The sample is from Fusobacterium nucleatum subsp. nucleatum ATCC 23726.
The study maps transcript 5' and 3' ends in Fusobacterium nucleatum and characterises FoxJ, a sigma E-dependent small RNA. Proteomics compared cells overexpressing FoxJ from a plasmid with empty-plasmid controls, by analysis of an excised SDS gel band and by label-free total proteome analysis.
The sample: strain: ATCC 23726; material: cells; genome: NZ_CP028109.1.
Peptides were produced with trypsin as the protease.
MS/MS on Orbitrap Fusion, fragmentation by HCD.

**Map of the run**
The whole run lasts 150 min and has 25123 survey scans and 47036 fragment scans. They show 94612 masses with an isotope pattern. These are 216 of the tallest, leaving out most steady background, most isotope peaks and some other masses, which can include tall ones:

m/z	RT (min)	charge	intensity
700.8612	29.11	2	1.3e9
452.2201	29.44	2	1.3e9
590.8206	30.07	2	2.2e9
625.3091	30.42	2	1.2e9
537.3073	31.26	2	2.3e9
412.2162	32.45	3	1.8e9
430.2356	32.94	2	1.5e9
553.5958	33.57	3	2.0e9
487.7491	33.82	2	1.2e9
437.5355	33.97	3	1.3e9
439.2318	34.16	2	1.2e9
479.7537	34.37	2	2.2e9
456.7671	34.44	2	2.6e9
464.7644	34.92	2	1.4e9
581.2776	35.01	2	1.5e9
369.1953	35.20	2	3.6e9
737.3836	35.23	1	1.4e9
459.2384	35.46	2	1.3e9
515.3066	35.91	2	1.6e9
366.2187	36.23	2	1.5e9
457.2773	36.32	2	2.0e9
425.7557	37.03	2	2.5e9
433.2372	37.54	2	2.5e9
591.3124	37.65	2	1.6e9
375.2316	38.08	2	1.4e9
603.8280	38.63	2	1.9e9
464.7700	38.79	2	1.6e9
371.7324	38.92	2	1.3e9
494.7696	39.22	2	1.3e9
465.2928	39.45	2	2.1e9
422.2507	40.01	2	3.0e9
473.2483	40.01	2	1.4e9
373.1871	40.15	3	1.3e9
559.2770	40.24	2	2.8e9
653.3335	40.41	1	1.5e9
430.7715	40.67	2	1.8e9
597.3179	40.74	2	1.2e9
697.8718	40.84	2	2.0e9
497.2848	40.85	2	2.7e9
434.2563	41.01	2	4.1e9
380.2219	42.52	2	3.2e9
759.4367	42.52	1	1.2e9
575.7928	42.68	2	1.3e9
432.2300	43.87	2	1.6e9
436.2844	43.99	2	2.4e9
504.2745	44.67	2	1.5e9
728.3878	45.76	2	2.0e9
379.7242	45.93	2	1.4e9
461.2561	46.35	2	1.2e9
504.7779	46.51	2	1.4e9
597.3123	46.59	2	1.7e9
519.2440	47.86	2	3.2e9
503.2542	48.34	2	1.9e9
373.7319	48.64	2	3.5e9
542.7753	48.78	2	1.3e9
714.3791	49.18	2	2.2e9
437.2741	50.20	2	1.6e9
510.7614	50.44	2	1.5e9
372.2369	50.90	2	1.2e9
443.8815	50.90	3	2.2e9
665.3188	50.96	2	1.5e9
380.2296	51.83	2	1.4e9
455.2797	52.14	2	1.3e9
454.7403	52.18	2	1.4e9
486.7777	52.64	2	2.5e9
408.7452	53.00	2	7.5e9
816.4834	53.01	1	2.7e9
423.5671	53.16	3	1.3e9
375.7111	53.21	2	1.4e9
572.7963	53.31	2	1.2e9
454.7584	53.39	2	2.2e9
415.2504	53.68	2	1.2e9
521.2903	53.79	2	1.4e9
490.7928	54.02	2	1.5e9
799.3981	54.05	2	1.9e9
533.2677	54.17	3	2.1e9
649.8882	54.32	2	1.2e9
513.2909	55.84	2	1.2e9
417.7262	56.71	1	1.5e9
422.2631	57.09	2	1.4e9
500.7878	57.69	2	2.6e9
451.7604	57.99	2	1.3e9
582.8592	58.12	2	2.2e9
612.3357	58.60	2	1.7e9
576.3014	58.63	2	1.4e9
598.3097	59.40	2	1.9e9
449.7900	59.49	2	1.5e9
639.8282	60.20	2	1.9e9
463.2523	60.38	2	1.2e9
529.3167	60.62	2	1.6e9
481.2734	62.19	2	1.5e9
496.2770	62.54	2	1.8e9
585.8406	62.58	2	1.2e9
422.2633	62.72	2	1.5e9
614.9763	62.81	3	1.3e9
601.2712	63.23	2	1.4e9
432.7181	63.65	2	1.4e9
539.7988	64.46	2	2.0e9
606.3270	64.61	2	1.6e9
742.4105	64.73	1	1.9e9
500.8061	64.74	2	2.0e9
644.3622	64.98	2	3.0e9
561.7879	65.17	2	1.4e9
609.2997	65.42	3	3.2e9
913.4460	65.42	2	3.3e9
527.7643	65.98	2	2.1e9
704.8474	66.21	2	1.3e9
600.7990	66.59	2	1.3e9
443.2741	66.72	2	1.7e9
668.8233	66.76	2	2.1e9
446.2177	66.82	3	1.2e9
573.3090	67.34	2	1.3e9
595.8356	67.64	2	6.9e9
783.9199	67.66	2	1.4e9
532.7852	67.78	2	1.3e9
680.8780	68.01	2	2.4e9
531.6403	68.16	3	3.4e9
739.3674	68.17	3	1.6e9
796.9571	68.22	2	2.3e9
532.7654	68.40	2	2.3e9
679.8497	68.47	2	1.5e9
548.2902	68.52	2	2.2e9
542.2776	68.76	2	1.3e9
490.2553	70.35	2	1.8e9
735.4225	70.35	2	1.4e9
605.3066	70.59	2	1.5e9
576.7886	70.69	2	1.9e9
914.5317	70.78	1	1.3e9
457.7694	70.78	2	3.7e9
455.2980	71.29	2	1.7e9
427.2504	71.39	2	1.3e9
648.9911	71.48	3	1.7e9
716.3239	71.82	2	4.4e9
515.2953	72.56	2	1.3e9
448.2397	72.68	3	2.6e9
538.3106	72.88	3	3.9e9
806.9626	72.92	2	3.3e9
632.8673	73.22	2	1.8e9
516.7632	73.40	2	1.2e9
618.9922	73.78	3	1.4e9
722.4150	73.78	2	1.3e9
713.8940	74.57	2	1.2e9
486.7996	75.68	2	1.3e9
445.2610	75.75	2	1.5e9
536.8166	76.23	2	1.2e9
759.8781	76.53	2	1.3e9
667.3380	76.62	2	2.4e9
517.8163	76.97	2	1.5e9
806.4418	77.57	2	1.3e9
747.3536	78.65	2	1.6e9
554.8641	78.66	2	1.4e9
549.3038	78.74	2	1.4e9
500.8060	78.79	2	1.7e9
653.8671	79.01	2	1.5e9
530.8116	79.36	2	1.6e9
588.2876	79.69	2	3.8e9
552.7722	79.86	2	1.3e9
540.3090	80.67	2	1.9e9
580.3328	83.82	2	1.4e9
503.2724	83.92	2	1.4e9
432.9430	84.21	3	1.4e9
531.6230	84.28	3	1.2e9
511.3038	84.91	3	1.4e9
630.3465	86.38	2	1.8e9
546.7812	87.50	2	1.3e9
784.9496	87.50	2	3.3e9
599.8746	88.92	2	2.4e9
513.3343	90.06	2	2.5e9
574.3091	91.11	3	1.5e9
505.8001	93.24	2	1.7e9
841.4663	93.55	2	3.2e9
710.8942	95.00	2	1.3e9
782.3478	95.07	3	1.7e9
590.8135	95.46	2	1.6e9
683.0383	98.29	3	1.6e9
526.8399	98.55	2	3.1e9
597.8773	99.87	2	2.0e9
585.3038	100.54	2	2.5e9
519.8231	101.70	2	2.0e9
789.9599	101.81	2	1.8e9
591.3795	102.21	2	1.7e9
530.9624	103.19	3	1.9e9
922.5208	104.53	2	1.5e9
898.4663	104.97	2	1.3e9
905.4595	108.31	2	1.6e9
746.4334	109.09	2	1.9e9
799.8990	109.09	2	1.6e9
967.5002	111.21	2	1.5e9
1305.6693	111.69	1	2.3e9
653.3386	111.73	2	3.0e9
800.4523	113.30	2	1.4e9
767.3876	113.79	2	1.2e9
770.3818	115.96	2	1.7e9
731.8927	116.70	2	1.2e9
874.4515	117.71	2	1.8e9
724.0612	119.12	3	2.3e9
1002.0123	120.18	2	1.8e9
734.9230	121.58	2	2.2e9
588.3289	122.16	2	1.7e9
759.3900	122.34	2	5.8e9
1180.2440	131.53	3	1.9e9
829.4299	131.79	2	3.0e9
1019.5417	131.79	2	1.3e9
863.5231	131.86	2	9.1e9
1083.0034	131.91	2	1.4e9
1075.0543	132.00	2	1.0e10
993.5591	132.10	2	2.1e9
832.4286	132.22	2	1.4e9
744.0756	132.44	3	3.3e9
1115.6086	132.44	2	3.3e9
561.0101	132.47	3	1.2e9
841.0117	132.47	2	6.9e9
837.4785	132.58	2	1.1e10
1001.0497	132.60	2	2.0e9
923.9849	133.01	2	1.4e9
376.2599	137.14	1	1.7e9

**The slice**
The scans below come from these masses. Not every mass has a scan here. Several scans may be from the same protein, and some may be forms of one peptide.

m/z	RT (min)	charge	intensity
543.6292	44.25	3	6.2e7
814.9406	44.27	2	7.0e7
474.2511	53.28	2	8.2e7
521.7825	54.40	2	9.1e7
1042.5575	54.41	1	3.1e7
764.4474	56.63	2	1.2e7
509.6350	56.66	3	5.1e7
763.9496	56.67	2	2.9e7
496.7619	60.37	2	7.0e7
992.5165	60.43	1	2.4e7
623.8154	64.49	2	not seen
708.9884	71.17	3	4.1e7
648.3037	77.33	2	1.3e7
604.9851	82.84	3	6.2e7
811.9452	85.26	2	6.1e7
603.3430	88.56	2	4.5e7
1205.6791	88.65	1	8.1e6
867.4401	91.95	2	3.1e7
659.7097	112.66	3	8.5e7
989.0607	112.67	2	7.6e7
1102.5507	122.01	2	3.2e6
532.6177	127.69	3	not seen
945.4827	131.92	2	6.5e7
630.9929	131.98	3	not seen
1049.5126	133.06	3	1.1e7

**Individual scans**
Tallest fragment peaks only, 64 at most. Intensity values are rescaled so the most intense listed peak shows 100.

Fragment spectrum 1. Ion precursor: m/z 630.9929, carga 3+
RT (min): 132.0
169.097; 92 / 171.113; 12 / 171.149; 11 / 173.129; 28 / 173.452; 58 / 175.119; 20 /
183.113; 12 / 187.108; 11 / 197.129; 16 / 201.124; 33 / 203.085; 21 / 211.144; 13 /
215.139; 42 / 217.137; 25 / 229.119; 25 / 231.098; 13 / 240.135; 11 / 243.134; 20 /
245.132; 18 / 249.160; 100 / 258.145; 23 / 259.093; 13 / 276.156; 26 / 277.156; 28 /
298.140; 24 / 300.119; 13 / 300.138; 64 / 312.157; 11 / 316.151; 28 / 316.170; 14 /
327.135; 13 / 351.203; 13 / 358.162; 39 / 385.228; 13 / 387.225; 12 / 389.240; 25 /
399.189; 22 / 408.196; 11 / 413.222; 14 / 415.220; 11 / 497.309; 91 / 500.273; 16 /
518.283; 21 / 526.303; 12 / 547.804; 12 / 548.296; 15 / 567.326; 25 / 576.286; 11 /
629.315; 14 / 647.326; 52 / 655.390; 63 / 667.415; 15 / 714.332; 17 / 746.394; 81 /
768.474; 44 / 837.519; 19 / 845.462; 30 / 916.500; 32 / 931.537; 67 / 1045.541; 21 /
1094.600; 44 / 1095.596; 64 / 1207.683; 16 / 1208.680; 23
Candidates: {"VTDVTESIEAVVEEIEK with an M+1 precursor": "99%"}
Source protein: tRNA (guanine-N(1)-)-methyltransferase C-terminal domain-containing protein (HMPREF0397_2116, D5RFY1)
Peak identities:
173.129,a(2)
183.113,b(2)-18
201.124,b(2)
258.145,y(2)-18
276.156,y(2)
298.140,b(3)-18
316.151,b(3)
358.162,internal VEE
387.225,a(4)
389.240,y(3)
415.220,b(4)
500.273,y(4)-18
518.283,y(4)
629.315,y(5)-18
647.326,y(5)
714.332,b(7)-18
746.394,y(6)
845.462,y(7)
916.500,y(8)
1045.541,y(9)

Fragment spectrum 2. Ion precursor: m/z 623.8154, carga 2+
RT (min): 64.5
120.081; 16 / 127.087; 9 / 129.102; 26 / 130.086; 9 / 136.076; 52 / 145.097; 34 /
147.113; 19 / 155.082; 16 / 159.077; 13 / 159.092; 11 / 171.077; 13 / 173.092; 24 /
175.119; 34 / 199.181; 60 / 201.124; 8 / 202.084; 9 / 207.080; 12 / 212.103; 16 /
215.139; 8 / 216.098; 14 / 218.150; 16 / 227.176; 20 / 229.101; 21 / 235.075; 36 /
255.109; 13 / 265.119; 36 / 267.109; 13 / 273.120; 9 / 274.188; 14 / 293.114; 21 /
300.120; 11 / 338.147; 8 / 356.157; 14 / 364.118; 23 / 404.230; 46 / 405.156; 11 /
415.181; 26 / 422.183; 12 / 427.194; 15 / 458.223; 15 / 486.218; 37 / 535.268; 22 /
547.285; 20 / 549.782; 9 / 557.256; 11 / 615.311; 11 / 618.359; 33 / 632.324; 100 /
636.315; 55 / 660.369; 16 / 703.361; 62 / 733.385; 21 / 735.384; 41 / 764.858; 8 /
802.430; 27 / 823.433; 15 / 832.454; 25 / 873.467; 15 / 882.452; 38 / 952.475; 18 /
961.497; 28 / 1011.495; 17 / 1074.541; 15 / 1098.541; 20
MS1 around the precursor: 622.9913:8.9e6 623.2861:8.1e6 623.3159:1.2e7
Candidates: {"ATGGSAVAPMWAK": "99%"}
Source protein: Penicillin-binding protein, 1A family (HMPREF0397_2079, D5RFU4)
Peak identities:
129.102,y(1)-18
130.086,y(1)-17
145.097,a(2)
147.113,y(1)
155.082,b(2)-18
159.092,imm W
173.092,b(2)
201.124,y(2)-17
202.084,internal GGS
212.103,b(3)-18
216.098,internal TGG
218.150,y(2)
273.120,internal GGSA
356.157,b(5)-18
404.230,y(3)
415.181,internal PMW
427.194,b(6)-18
486.218,internal APMW
535.268,y(4)
615.311,b(8)
632.324,y(5)
703.361,y(6)
802.430,y(7)
873.467,y(8)
1074.541,y(11)
Likely also present: M[Oxidation]SEFVTLC[Carbamidomethyl]SR, charge 2, m/z 623.29; its peaks: y(1) 175.119, b(2) 235.075, b(3) 364.118, y(3) 422.183, y(5) 636.315, y(6) 735.384, y(7) 882.452, y(8) 1011.495

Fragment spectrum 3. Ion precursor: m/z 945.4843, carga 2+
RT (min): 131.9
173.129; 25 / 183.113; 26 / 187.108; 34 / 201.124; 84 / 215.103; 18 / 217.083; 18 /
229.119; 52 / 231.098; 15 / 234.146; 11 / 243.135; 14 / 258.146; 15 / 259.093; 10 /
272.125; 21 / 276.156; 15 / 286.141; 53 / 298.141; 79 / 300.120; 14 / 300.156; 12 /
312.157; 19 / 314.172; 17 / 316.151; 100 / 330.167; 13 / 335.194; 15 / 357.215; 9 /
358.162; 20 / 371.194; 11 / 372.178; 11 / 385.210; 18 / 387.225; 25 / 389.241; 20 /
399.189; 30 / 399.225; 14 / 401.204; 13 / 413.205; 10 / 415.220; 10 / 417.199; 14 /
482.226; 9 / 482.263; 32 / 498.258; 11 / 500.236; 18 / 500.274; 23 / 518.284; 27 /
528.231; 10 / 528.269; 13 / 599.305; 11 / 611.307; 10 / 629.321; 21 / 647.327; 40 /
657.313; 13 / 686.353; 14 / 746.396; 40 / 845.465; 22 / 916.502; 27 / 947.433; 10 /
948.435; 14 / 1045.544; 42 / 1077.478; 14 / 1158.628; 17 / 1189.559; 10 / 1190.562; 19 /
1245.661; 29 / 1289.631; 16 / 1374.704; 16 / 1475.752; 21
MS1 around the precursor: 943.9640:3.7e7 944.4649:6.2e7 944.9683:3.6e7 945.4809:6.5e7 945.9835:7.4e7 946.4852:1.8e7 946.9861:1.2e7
Candidates: {"VTDVTESIEAVVEEIEK": "99%"}
Source protein: tRNA (guanine-N(1)-)-methyltransferase C-terminal domain-containing protein (HMPREF0397_2116, D5RFY1)
Peak identities:
173.129,a(2)
183.113,b(2)-18
187.108,internal DV-28
201.124,b(2)
215.103,internal DV
217.083,internal TD
231.098,internal TE
243.135,internal IE
258.146,y(2)-18
259.093,internal EE
276.156,y(2)
298.141,b(3)-18
300.156,internal EAV
312.157,internal VTE-18
314.172,internal IEA
316.151,b(3)
330.167,internal VTE
358.162,internal VEE
372.178,internal EEI
387.225,a(4)
389.241,y(3)
399.225,internal EAVV
401.204,internal SIEA
415.220,b(4)
417.199,internal TDVT
498.258,b(5)-18
500.274,y(4)-18
518.284,y(4)
629.321,y(5)-18
647.327,y(5)
746.396,y(6)
845.465,y(7)
916.502,y(8)
1045.544,y(9)
1158.628,y(10)
1245.661,y(11)
1374.704,y(12)
1475.752,y(13)
Likely also present: DLGVDVVLEC[Carbamidomethyl]TGFFTSK, charge 2, m/z 943.97; its peaks: b(2) 229.119, y(2) 234.146, b(3) 286.141, y(3) 335.194, b(4) 385.210, y(4) 482.263, b(5) 500.236, b(6) 599.305, y(6) 686.353, y(8) 947.433, y(10) 1189.559

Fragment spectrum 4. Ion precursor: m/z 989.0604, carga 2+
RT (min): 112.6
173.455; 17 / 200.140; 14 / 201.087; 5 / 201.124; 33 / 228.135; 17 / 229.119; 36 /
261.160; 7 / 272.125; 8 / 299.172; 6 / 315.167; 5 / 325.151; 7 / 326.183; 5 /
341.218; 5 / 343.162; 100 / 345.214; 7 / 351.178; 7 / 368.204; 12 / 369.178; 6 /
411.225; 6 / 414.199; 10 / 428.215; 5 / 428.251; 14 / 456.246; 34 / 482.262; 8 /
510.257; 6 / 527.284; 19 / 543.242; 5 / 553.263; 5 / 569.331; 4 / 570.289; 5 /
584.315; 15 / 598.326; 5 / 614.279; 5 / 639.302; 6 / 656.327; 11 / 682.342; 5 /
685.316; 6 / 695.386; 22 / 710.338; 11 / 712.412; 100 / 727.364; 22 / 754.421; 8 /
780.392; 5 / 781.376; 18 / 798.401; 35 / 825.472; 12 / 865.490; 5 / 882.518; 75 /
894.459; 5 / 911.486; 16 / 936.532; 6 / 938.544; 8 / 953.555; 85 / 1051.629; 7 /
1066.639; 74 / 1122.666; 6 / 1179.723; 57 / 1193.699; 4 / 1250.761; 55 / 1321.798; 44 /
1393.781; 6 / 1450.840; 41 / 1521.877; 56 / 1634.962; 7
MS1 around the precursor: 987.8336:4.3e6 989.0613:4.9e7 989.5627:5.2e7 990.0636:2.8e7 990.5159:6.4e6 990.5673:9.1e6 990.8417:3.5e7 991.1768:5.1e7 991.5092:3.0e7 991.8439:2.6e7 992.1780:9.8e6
Candidates: {"DLNIAEAALLAGIPNRPTK": "99%"}
Source protein: Penicillin-binding protein, 1A family (HMPREF0397_2079, D5RFU4)
Peak identities:
200.140,internal LN-28
201.087,internal AE
201.124,a(2)
228.135,internal LN
229.119,b(2)
272.125,internal AEA
299.172,internal NIA
315.167,a(3)
325.151,b(3)-18
341.218,internal LNI
343.162,b(3)
345.214,y(3)
368.204,internal PNR
428.215,internal NIAE
428.251,a(4)
456.246,b(4)
510.257,b(5)-17
527.284,b(5)
598.326,y(5)-17
639.302,b(6)-17
656.327,b(6)
695.386,y(6)-17
710.338,b(7)-17
712.412,y(6)
727.364,b(7)
780.392,b(8)-18
781.376,b(8)-17
798.401,b(8)
865.490,b(17)^2
882.518,y(8)
894.459,b(9)-17
911.486,b(9)
936.532,y(9)-17
953.555,y(9)
1066.639,y(10)
1179.723,y(11)
1250.761,y(12)
1321.798,y(13)
1450.840,y(14)
1521.877,y(15)
1634.962,y(16)

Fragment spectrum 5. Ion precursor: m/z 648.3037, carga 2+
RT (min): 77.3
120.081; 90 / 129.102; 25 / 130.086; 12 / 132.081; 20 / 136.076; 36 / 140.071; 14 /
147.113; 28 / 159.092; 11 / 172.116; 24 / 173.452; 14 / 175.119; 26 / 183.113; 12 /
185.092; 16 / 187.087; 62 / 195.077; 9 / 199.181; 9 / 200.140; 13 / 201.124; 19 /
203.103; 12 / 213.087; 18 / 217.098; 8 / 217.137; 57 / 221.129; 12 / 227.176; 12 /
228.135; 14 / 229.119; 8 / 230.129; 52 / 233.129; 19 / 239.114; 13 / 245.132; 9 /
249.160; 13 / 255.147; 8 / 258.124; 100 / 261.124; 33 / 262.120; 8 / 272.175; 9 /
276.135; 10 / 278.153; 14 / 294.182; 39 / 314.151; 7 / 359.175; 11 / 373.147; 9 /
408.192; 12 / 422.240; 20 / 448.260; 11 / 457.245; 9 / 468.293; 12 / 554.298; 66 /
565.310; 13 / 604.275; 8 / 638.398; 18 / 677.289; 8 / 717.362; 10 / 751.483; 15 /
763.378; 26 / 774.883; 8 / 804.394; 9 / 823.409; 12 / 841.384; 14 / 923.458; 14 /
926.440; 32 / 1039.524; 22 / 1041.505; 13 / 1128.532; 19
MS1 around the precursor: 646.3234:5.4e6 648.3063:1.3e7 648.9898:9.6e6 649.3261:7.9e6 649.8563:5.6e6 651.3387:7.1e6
Candidates: {"ETFNSYPYFK": "99%"}
Source protein: Penicillin-binding protein, 1A family (HMPREF0397_2079, D5RFU4)
Peak identities:
120.081,imm F
129.102,y(1)-18
130.086,y(1)-17
136.076,imm Y
147.113,y(1)
203.103,a(2)
213.087,b(2)-18
294.182,y(2)
408.192,internal PYF
457.245,y(3)
554.298,y(4)
717.362,y(5)
804.394,y(6)
Likely also present: AWIYSNNGIMK, charge 2, m/z 648.82; its peaks: b(2) 258.124, y(2) 278.153, y(4) 448.260, y(7) 763.378, y(8) 926.440, y(9) 1039.524

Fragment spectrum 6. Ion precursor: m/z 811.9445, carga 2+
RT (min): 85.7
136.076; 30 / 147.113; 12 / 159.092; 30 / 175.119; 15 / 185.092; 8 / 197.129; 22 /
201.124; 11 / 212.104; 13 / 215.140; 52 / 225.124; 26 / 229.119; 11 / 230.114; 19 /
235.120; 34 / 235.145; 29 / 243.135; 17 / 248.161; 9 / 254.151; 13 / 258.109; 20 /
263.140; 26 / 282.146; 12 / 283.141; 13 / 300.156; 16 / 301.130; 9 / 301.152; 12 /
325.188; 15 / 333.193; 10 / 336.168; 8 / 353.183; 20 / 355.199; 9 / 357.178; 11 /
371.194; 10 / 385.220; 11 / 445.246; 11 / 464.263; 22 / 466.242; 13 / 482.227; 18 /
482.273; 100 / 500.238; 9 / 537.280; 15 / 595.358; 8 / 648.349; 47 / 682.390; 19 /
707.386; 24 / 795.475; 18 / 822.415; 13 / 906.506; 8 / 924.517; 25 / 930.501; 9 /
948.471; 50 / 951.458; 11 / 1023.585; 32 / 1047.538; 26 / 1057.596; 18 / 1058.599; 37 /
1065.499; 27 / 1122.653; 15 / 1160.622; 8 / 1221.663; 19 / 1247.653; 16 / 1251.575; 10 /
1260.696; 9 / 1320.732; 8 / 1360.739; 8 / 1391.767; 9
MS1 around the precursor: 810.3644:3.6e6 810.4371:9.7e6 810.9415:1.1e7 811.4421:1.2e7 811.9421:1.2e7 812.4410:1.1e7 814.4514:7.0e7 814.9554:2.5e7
Candidates: {"VYLSLVHYPVYNR": "90%"}
Source protein: tRNA (guanine-N(1)-)-methyltransferase C-terminal domain-containing protein (HMPREF0397_2116, D5RFY1)
Peak identities:
136.076,imm Y
175.119,y(1)
235.145,a(2)
263.140,b(2)
445.246,b(4)-18
648.349,y(5)
948.471,y(7)
1047.538,y(8)
1160.622,y(9)
1247.653,y(10)
1360.739,y(11)
Likely also present: ELGAEVVEISLPHTK, charge 2, m/z 811.44; its peaks: y(1) 147.113, b(2) 243.135, y(2) 248.161, b(3) 300.156, b(4) 371.194, y(3) 385.220, y(4) 482.273, b(5) 500.238, y(5) 595.358, y(6) 682.390, y(7) 795.475, y(8) 924.517, y(9) 1023.585, y(10) 1122.653

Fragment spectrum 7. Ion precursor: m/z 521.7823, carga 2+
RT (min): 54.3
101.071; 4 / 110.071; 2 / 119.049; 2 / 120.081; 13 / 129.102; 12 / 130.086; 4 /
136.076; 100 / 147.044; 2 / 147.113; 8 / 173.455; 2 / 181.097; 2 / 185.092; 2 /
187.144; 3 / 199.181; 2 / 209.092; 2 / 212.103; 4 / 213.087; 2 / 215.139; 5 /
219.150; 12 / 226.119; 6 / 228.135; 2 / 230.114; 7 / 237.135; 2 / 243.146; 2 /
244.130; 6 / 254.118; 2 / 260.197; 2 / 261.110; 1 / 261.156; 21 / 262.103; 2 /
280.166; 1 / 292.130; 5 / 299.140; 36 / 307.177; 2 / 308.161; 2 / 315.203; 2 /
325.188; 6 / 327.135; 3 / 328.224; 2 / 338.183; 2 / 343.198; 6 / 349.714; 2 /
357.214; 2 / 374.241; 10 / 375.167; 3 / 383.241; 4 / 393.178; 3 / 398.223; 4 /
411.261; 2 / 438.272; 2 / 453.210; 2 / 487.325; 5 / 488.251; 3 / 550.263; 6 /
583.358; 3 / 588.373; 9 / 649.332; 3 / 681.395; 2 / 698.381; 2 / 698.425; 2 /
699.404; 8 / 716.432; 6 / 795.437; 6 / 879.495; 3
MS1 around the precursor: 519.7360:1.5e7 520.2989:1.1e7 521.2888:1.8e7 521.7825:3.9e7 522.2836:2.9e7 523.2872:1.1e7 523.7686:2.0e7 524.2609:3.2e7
Candidates: {"YYQTLINK": "99%"}
Source protein: Penicillin-binding protein, 1A family (HMPREF0397_2079, D5RFU4)
Peak identities:
101.071,imm Q
129.102,y(1)-18
130.086,y(1)-17
136.076,imm Y
147.113,y(1)
187.144,internal TL-28
212.103,internal QT-18
215.139,internal TL
228.135,internal IN
230.114,internal QT
243.146,y(2)-18
244.130,y(2)-17
261.156,y(2)
292.130,internal YQ
299.140,a(2)
325.188,internal QTL-18
327.135,b(2)
328.224,internal TLI
343.198,internal QTL
349.714,y(6)-18^2
357.214,y(3)-17
374.241,y(3)
375.167,internal YQT-18
393.178,internal YQT
487.325,y(4)
588.373,y(5)
698.425,y(6)-18
699.404,y(6)-17
716.432,y(6)
879.495,y(7)

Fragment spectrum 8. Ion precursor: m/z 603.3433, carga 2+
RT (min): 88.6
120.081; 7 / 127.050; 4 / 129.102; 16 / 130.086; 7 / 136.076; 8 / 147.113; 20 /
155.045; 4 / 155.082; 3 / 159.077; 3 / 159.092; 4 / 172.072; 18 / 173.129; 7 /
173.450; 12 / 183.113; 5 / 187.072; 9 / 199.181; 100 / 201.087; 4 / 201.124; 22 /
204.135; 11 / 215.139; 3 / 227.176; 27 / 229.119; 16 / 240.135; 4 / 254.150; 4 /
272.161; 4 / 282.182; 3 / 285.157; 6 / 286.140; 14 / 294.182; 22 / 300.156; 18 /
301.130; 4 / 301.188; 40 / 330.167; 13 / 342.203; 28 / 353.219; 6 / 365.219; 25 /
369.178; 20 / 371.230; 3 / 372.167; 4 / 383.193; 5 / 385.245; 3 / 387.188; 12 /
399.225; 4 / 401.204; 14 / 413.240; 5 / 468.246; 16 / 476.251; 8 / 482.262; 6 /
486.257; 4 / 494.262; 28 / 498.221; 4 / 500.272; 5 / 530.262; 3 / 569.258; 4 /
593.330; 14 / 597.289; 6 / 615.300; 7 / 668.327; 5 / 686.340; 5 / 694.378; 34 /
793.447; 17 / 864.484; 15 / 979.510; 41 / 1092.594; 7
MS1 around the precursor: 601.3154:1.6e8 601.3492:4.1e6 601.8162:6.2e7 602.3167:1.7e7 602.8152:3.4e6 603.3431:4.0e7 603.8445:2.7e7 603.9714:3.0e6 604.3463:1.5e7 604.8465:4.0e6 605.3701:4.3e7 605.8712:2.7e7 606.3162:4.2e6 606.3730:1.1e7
Candidates: {"LLDAVTVEAFK": "99%"}
Source protein: Penicillin-binding protein, 1A family (HMPREF0397_2079, D5RFU4)
Peak identities:
120.081,imm F
129.102,y(1)-18
130.086,y(1)-17
147.113,y(1)
159.077,internal DA-28
173.129,internal VT-28
183.113,internal VT-18
187.072,internal DA
199.181,a(2)
201.087,internal EA
201.124,internal VT
227.176,b(2)
229.119,internal LD
254.150,internal AVT-18
272.161,internal AVT
286.140,internal DAV
294.182,y(2)
300.156,internal LDA
330.167,internal TVE
342.203,b(3)
365.219,y(3)
371.230,internal AVTV
385.245,a(4)
387.188,internal DAVT
399.225,internal LDAV
401.204,internal TVEA
413.240,b(4)
476.251,y(4)-18
494.262,y(4)
593.330,y(5)
694.378,y(6)
793.447,y(7)
864.484,y(8)
979.510,y(9)
1092.594,y(10)

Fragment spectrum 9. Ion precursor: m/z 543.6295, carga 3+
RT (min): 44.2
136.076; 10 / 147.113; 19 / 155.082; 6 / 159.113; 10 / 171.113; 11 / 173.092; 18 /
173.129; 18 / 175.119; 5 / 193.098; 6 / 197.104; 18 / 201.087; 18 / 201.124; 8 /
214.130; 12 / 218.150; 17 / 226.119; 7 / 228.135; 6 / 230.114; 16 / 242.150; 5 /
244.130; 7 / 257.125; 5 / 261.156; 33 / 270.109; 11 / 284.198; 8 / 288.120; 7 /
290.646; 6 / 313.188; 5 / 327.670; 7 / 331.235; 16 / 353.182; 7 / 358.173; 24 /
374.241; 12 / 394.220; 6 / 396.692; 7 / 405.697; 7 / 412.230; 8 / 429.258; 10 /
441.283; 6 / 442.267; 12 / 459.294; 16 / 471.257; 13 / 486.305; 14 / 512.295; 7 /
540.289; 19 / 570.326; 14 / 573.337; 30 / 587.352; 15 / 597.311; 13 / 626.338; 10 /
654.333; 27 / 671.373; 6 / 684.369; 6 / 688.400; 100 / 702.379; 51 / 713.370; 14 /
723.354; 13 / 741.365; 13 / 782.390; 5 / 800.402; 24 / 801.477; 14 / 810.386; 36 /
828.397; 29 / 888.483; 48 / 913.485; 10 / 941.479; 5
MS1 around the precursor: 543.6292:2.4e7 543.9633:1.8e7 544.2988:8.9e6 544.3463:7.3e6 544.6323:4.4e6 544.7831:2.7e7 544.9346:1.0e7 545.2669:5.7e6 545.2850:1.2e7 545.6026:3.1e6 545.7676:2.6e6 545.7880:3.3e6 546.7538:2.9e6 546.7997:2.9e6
Candidates: {"GRPTQGGSSITQQLAK": "99%"}
Source protein: Penicillin-binding protein, 1A family (HMPREF0397_2079, D5RFU4)
Peak identities:
147.113,y(1)
197.104,b(2)-17
201.124,y(2)-17
214.130,b(2)
218.150,y(2)
230.114,internal TQ
242.150,internal QL
257.125,internal QQ
290.646,b(6)-17^2
313.188,internal QLA
327.670,b(7)^2
331.235,y(3)
358.173,internal TQQ
394.220,b(4)-18
405.697,b(9)-18^2
412.230,b(4)
441.283,y(4)-18
442.267,y(4)-17
459.294,y(4)
471.257,internal ITQQ
512.295,a(5)
540.289,b(5)
570.326,y(5)-17
587.352,y(5)
597.311,b(6)
626.338,a(7)
654.333,b(7)
671.373,y(6)-17
688.400,y(6)
713.370,a(8)
723.354,b(8)-18
741.365,b(8)
800.402,a(9)
801.477,y(7)
810.386,b(9)-18
828.397,b(9)
913.485,a(10)
941.479,b(10)

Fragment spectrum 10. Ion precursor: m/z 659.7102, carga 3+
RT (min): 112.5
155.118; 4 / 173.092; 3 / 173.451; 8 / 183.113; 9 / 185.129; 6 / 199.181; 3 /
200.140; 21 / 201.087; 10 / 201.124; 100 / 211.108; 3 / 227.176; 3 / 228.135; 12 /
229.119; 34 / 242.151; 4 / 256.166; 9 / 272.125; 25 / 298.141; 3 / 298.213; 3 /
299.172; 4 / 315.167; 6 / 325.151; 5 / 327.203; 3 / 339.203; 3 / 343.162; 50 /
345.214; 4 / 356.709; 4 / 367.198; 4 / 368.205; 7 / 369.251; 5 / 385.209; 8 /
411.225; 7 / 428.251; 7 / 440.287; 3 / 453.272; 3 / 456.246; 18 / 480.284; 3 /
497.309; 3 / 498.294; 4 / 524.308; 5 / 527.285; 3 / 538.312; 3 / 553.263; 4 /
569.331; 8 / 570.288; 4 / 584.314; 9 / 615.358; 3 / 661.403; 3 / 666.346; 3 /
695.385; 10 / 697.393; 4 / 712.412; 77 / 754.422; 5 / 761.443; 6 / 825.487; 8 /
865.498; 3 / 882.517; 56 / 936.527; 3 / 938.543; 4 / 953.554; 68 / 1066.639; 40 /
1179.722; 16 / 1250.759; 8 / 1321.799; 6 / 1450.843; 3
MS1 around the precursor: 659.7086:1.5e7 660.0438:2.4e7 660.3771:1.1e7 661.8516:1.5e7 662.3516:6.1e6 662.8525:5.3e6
The same neutral mass as scan 4, in a different charge state and at about the same time. The peaks in common include scan 4's y(6), y(8), y(9), y(10), y(11), y(12), y(13) and y(14).
Candidates: {"DLNIAEAALLAGIPNRPTK": "99%"}
Source protein: Penicillin-binding protein, 1A family (HMPREF0397_2079, D5RFU4)
Peak identities:
173.092,internal AE-28
185.129,internal IA
199.181,internal LL-28
200.140,internal LN-28
201.087,internal AE
201.124,a(2)
211.108,b(2)-18
227.176,internal LL
228.135,internal LN
229.119,b(2)
242.151,internal LAG
256.166,internal AAL
272.125,internal AEA
298.213,internal ALL
299.172,internal NIA
315.167,a(3)
325.151,b(3)-18
327.203,y(3)-18
339.203,internal AGIP
343.162,b(3)
345.214,y(3)
356.709,y(6)^2
368.205,internal PNR
369.251,internal AALL
385.209,internal IAEA
428.251,a(4)
456.246,b(4)
527.285,b(5)
615.358,y(5)
661.403,y(13)^2
695.385,y(6)-17
712.412,y(6)
761.443,y(15)^2
882.517,y(8)
936.527,y(9)-17
953.554,y(9)
1066.639,y(10)
1179.722,y(11)
1250.759,y(12)
1321.799,y(13)
1450.843,y(14)

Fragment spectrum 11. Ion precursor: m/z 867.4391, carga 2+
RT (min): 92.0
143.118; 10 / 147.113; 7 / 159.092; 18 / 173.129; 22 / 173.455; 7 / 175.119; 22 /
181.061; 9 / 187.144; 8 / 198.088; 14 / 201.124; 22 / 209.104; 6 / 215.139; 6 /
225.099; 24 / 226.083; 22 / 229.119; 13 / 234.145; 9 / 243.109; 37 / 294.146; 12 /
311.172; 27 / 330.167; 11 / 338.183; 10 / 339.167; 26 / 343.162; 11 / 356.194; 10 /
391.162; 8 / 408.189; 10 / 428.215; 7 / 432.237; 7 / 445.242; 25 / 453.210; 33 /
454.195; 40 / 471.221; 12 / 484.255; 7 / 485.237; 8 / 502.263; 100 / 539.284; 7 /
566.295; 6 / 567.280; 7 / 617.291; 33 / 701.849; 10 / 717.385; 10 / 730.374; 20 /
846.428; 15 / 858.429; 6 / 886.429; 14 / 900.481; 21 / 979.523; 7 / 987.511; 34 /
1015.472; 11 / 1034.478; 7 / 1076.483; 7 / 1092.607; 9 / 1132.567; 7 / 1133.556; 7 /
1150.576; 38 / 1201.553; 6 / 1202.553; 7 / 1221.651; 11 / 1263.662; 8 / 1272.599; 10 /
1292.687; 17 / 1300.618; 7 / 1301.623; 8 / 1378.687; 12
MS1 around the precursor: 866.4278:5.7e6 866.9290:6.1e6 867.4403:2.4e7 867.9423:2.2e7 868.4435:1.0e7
Candidates: {"QNIDIYSGLLDGPNSK": "99%"}
Source protein: Penicillin-binding protein, 1A family (HMPREF0397_2079, D5RFU4)
Peak identities:
147.113,y(1)
225.099,b(2)-18
226.083,b(2)-17
229.119,internal ID
234.145,y(2)
243.109,b(2)
338.183,b(3)-18
339.167,b(3)-17
343.162,internal NID
356.194,b(3)
428.215,y(4)-17
445.242,y(4)
453.210,b(4)-18
454.195,b(4)-17
471.221,b(4)
484.255,y(5)-18
485.237,y(5)-17
502.263,y(5)
566.295,b(5)-18
567.280,b(5)-17
617.291,y(6)
730.374,y(7)
858.429,p-18^2
900.481,y(9)
987.511,y(10)
1132.567,y(11)-18
1133.556,y(11)-17
1150.576,y(11)
1263.662,y(12)
1378.687,y(13)
Likely also present: SIELGRDDEWVWAR, charge 2, m/z 866.43; its peaks: y(1) 175.119, b(2) 201.124, b(3) 330.167, y(3) 432.237, y(5) 717.385, y(6) 846.428, b(8) 886.429, b(9) 1015.472, y(8) 1076.483, b(10) 1201.553, b(11) 1300.618

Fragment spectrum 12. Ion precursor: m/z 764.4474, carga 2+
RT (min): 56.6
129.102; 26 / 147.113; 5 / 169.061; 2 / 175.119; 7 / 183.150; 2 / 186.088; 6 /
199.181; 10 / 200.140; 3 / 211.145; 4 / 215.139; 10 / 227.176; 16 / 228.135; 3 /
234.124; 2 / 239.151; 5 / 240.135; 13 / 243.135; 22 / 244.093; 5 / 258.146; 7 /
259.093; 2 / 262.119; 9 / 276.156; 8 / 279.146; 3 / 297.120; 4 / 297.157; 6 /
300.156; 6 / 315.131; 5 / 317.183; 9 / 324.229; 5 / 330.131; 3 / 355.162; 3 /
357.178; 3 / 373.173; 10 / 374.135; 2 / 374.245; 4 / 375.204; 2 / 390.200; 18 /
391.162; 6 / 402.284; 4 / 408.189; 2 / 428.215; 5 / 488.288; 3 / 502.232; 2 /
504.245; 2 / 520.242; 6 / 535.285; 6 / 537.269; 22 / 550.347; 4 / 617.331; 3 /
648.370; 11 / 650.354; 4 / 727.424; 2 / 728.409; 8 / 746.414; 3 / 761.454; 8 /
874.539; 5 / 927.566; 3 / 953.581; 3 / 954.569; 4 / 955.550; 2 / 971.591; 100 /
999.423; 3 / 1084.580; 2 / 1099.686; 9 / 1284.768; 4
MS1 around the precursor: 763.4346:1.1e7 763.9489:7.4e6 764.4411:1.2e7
Candidates: {"IEGQKPLIITTSAR with an M+1 precursor": "99%"}
Source protein: tRNA (guanine-N(1)-)-methyltransferase C-terminal domain-containing protein (HMPREF0397_2116, D5RFY1)
Peak identities:
175.119,y(1)
183.150,internal PL-28
186.088,internal GQ
199.181,internal LI-28
211.145,internal PL
215.139,a(2)
227.176,internal LI
243.135,b(2)
297.120,internal EGQ-18
300.156,b(3)
315.131,internal EGQ
324.229,internal PLI
428.215,b(4)
535.285,y(5)
550.347,y(10)^2
648.370,y(6)
761.454,y(7)
874.539,y(8)
953.581,y(9)-18
954.569,y(9)-17
971.591,y(9)
1099.686,y(10)
1284.768,y(12)

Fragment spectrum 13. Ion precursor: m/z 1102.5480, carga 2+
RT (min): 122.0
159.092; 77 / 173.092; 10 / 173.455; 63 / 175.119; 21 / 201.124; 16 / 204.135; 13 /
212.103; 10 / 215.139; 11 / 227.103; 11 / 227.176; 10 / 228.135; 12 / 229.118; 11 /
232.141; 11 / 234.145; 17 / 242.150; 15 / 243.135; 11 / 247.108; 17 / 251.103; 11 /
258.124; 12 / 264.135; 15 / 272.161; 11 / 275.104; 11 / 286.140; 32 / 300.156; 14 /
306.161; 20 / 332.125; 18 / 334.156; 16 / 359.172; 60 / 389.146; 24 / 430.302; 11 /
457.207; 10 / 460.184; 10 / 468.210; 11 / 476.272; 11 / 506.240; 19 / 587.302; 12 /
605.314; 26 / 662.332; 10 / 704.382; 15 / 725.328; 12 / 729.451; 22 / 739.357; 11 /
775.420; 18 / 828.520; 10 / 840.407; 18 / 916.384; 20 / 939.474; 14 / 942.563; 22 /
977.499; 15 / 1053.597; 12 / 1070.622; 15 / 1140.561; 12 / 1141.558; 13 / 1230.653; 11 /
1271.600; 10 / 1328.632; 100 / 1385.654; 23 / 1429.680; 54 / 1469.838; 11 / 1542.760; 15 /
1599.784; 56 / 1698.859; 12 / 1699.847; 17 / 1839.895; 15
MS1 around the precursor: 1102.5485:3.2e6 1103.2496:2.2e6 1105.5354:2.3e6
Candidates: {"TAWFVGITPEYVTAC[Carbamidomethyl]YIGR": "99%"}
Source protein: Penicillin-binding protein, 1A family (HMPREF0397_2079, D5RFU4)
Peak identities:
159.092,imm W
173.092,b(2)
175.119,y(1)
201.124,internal VT
215.139,internal IT
227.103,internal PE
232.141,y(2)
258.124,internal AW
272.161,internal GIT
306.161,internal WF-28
334.156,internal WF
359.172,b(3)
506.240,b(4)
587.302,b(5)-18
605.314,b(5)
662.332,b(6)
739.357,y(6)
775.420,b(7)
840.407,y(7)
939.474,y(8)
1328.632,y(11)
1429.680,y(12)
1542.760,y(13)
1599.784,y(14)
1698.859,y(15)

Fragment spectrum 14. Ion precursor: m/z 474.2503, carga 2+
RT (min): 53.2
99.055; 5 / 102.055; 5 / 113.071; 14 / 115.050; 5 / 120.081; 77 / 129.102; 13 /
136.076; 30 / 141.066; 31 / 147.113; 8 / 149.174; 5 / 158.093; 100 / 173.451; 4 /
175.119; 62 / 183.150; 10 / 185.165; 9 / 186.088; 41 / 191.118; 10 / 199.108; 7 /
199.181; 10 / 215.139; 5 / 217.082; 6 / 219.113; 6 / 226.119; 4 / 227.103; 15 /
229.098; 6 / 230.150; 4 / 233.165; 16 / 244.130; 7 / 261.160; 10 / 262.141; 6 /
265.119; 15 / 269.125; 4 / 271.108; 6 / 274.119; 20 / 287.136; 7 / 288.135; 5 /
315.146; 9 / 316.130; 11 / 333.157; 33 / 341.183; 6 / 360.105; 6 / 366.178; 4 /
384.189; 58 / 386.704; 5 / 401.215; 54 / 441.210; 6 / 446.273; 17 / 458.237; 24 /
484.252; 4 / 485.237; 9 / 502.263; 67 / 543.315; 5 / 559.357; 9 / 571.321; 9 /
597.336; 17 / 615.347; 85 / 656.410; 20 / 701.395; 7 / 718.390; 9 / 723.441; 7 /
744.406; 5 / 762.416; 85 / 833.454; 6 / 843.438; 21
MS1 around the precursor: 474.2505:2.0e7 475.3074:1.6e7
Candidates: {"NAFLTPER": "99%"}
Source protein: Penicillin-binding protein, 1A family (HMPREF0397_2079, D5RFU4)
Peak identities:
102.055,imm E
120.081,imm F
158.093,a(2)
175.119,y(1)
186.088,b(2)
191.118,internal AF-28
199.108,internal TP
215.139,internal LT
219.113,internal AF
227.103,internal PE
233.165,internal FL-28
261.160,internal FL
287.136,y(2)-17
315.146,b(3)-18
316.130,b(3)-17
333.157,b(3)
384.189,y(3)-17
401.215,y(3)
484.252,y(4)-18
485.237,y(4)-17
502.263,y(4)
597.336,y(5)-18
615.347,y(5)
744.406,y(6)-18
762.416,y(6)
833.454,y(7)

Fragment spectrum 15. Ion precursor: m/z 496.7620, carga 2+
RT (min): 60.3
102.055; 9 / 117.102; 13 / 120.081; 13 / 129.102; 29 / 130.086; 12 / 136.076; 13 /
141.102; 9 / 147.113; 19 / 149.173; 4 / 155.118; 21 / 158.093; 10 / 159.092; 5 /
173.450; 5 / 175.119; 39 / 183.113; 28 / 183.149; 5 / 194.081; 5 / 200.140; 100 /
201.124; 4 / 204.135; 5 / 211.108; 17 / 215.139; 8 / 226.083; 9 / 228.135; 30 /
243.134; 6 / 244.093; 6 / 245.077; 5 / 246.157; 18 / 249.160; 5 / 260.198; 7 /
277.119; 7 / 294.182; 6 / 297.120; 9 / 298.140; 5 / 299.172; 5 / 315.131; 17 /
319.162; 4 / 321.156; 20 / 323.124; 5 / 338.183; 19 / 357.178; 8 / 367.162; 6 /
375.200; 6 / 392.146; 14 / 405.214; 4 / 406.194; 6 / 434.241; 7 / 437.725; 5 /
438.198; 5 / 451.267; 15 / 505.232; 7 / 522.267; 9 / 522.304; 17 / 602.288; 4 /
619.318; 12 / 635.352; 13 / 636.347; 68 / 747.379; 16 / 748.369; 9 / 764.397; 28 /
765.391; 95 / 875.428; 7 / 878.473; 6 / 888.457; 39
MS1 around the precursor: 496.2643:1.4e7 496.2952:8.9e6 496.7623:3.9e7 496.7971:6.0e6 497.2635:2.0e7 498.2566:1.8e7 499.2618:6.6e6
Candidates: {"NLENALYR": "99%"}
Source protein: Penicillin-binding protein, 1A family (HMPREF0397_2079, D5RFU4)
Peak identities:
102.055,imm E
136.076,imm Y
158.093,y(1)-17
175.119,y(1)
200.140,a(2)
211.108,b(2)-17
215.139,internal LE-28
226.083,internal EN-18
228.135,b(2)
243.134,internal LE
244.093,internal EN
297.120,internal ENA-18
299.172,internal NAL
315.131,internal ENA
321.156,y(2)-17
338.183,y(2)
357.178,b(3)
434.241,y(3)-17
451.267,y(3)
522.304,y(4)
619.318,y(5)-17
636.347,y(5)
747.379,y(6)-18
748.369,y(6)-17
765.391,y(6)
878.473,y(7)
Likely also present: VQELFEAR, charge 2, m/z 496.26; its peaks: y(2) 246.157, y(3) 375.200, y(4) 522.267, y(5) 635.352, y(6) 764.397

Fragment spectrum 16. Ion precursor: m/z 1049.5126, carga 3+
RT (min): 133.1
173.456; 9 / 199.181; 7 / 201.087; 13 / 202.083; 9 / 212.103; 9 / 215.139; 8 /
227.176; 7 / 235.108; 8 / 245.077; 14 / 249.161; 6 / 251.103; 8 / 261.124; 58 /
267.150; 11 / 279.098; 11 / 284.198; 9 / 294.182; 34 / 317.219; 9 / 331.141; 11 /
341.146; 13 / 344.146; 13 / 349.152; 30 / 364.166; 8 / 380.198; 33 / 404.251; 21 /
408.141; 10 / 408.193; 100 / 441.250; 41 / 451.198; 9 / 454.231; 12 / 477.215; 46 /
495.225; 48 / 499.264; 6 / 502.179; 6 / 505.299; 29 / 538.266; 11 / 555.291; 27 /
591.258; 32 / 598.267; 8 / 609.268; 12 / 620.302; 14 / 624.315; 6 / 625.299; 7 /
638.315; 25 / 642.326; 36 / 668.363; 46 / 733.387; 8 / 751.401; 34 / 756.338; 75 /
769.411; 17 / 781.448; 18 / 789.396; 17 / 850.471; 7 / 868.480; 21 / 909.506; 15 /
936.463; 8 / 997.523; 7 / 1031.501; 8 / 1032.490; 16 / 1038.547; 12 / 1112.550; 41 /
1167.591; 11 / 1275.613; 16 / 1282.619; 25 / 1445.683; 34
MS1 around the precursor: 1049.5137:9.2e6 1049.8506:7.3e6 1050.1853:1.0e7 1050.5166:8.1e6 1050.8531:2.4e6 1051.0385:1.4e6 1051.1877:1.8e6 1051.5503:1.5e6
Candidates: {"NPELTTIVEDYLAEIYDEEQIYTSGLK": "99%"}
Source protein: Penicillin-binding protein, 1A family (HMPREF0397_2079, D5RFU4)
Peak identities:
212.103,b(2)
317.219,y(3)
341.146,b(3)
344.146,internal VED
404.251,y(4)
408.141,internal EDY
454.231,b(4)
502.179,internal DEEQ
505.299,y(5)
638.315,b(6)-18
668.363,y(6)
751.401,b(7)-18
769.411,b(7)
781.448,y(7)
850.471,b(8)-18
868.480,b(8)
909.506,y(8)
936.463,y(16)^2
997.523,b(9)
1038.547,y(9)
1112.550,b(10)
1167.591,y(10)
1275.613,b(11)
1282.619,y(11)
1445.683,y(12)

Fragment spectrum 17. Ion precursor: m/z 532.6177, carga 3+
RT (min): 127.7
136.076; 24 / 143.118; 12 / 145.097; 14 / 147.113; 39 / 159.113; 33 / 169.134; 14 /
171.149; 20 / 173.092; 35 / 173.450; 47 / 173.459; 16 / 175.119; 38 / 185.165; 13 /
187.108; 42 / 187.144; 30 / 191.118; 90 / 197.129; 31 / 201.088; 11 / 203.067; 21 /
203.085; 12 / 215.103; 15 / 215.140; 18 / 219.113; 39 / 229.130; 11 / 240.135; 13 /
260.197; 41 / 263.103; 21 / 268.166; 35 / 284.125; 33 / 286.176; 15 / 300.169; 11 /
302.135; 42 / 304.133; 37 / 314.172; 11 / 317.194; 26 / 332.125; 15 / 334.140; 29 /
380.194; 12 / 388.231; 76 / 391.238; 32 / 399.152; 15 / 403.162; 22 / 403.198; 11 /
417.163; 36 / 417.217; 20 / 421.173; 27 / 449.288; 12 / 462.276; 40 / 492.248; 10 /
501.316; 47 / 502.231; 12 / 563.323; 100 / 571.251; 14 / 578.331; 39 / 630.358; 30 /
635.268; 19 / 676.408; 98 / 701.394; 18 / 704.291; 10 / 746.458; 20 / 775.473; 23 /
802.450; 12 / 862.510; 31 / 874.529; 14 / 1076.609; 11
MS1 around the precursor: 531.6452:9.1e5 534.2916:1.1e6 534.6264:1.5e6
Candidates: {"AFDSVDVSVITAMLK": "99%"}
Source protein: Penicillin-binding protein, 1A family (HMPREF0397_2079, D5RFU4)
Peak identities:
147.113,y(1)
191.118,a(2)
219.113,b(2)
260.197,y(2)
268.166,internal VSV-18
284.125,internal DSV-18
286.176,internal VSV
302.135,internal DSV
304.133,internal TAM
314.172,internal VDV
334.140,b(3)
391.238,y(3)
403.162,b(4)-18
417.163,internal DSVD
417.217,internal ITAM
421.173,b(4)
462.276,y(4)
502.231,b(5)-18
563.323,y(5)
635.268,b(6)
676.408,y(6)
775.473,y(7)
862.510,y(8)
1076.609,y(10)

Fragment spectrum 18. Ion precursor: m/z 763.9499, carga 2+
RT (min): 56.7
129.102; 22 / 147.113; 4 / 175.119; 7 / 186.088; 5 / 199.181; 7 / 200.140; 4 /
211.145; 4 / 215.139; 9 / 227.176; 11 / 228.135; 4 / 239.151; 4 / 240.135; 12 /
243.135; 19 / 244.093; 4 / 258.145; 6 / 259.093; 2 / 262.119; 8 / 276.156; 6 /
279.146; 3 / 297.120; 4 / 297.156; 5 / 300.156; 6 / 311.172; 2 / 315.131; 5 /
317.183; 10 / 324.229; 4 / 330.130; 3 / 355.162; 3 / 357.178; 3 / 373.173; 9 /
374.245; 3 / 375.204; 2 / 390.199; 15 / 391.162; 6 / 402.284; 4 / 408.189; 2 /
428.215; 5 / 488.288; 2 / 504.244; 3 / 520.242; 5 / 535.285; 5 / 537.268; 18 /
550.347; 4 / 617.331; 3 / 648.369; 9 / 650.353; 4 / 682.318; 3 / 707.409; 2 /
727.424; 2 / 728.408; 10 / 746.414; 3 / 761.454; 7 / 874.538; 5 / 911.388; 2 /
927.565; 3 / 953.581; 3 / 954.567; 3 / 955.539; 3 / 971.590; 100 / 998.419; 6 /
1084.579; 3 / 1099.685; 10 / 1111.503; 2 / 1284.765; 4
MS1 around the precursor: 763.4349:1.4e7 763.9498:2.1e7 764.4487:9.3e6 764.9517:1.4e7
Candidates: {"IEGQKPLIITTSAR": "99%"}
Source protein: tRNA (guanine-N(1)-)-methyltransferase C-terminal domain-containing protein (HMPREF0397_2116, D5RFY1)
Peak identities:
175.119,y(1)
186.088,internal GQ
199.181,internal LI-28
211.145,internal PL
215.139,a(2)
227.176,internal LI
243.135,b(2)
297.120,internal EGQ-18
300.156,b(3)
315.131,internal EGQ
324.229,internal PLI
428.215,b(4)
535.285,y(5)
550.347,y(10)^2
648.369,y(6)
707.409,y(13)^2
761.454,y(7)
874.538,y(8)
953.581,y(9)-18
954.567,y(9)-17
971.590,y(9)
1099.685,y(10)
1284.765,y(12)

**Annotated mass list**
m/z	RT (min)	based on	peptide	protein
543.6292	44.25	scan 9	GRPTQGGSSITQQLAK	Penicillin-binding protein, 1A family (D5RFU4)
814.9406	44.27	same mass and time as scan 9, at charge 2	GRPTQGGSSITQQLAK	Penicillin-binding protein, 1A family (D5RFU4)
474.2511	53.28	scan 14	NAFLTPER	Penicillin-binding protein, 1A family (D5RFU4)
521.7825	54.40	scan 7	YYQTLINK	Penicillin-binding protein, 1A family (D5RFU4)
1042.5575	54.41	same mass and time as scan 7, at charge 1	YYQTLINK	Penicillin-binding protein, 1A family (D5RFU4)
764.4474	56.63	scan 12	IEGQKPLIITTSAR with an M+1 precursor	tRNA (guanine-N(1)-)-methyltransferase C-terminal domain-containing protein (D5RFY1)
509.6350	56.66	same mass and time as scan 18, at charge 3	IEGQKPLIITTSAR	tRNA (guanine-N(1)-)-methyltransferase C-terminal domain-containing protein (D5RFY1)
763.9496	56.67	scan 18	IEGQKPLIITTSAR	tRNA (guanine-N(1)-)-methyltransferase C-terminal domain-containing protein (D5RFY1)
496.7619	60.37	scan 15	NLENALYR	Penicillin-binding protein, 1A family (D5RFU4)
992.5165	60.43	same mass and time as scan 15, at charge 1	NLENALYR	Penicillin-binding protein, 1A family (D5RFU4)
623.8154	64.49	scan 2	ATGGSAVAPMWAK	Penicillin-binding protein, 1A family (D5RFU4)
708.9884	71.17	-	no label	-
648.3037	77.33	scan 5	ETFNSYPYFK	Penicillin-binding protein, 1A family (D5RFU4)
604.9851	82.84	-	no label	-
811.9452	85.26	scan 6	VYLSLVHYPVYNR	tRNA (guanine-N(1)-)-methyltransferase C-terminal domain-containing protein (D5RFY1)
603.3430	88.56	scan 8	LLDAVTVEAFK	Penicillin-binding protein, 1A family (D5RFU4)
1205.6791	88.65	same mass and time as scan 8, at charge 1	LLDAVTVEAFK	Penicillin-binding protein, 1A family (D5RFU4)
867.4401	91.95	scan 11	QNIDIYSGLLDGPNSK	Penicillin-binding protein, 1A family (D5RFU4)
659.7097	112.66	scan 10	DLNIAEAALLAGIPNRPTK	Penicillin-binding protein, 1A family (D5RFU4)
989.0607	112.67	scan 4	DLNIAEAALLAGIPNRPTK	Penicillin-binding protein, 1A family (D5RFU4)
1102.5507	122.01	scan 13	TAWFVGITPEYVTAC[Carbamidomethyl]YIGR	Penicillin-binding protein, 1A family (D5RFU4)
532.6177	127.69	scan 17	AFDSVDVSVITAMLK	Penicillin-binding protein, 1A family (D5RFU4)
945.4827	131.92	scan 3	VTDVTESIEAVVEEIEK	tRNA (guanine-N(1)-)-methyltransferase C-terminal domain-containing protein (D5RFY1)
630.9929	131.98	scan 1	VTDVTESIEAVVEEIEK with an M+1 precursor	tRNA (guanine-N(1)-)-methyltransferase C-terminal domain-containing protein (D5RFY1)
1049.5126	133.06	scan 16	NPELTTIVEDYLAEIYDEEQIYTSGLK	Penicillin-binding protein, 1A family (D5RFU4)

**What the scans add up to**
- Scans 1, 3, 6, 12 and 18: 3 peptides of tRNA (guanine-N(1)-)-methyltransferase C-terminal domain-containing protein (HMPREF0397_2116, D5RFY1). These scans cover residues 5-17 and 84-114 of its 187 residues.
- Scans 2, 4, 5, 7, 8, 9, 10, 11, 13, 14, 15, 16 and 17: 12 peptides of Penicillin-binding protein, 1A family (HMPREF0397_2079, D5RFU4). These scans cover residues 114-137, 192-210, 216-223, 279-305, 320-329, 434-444, 514-528, 563-581, 591-611 and 634-649 of its 750 residues.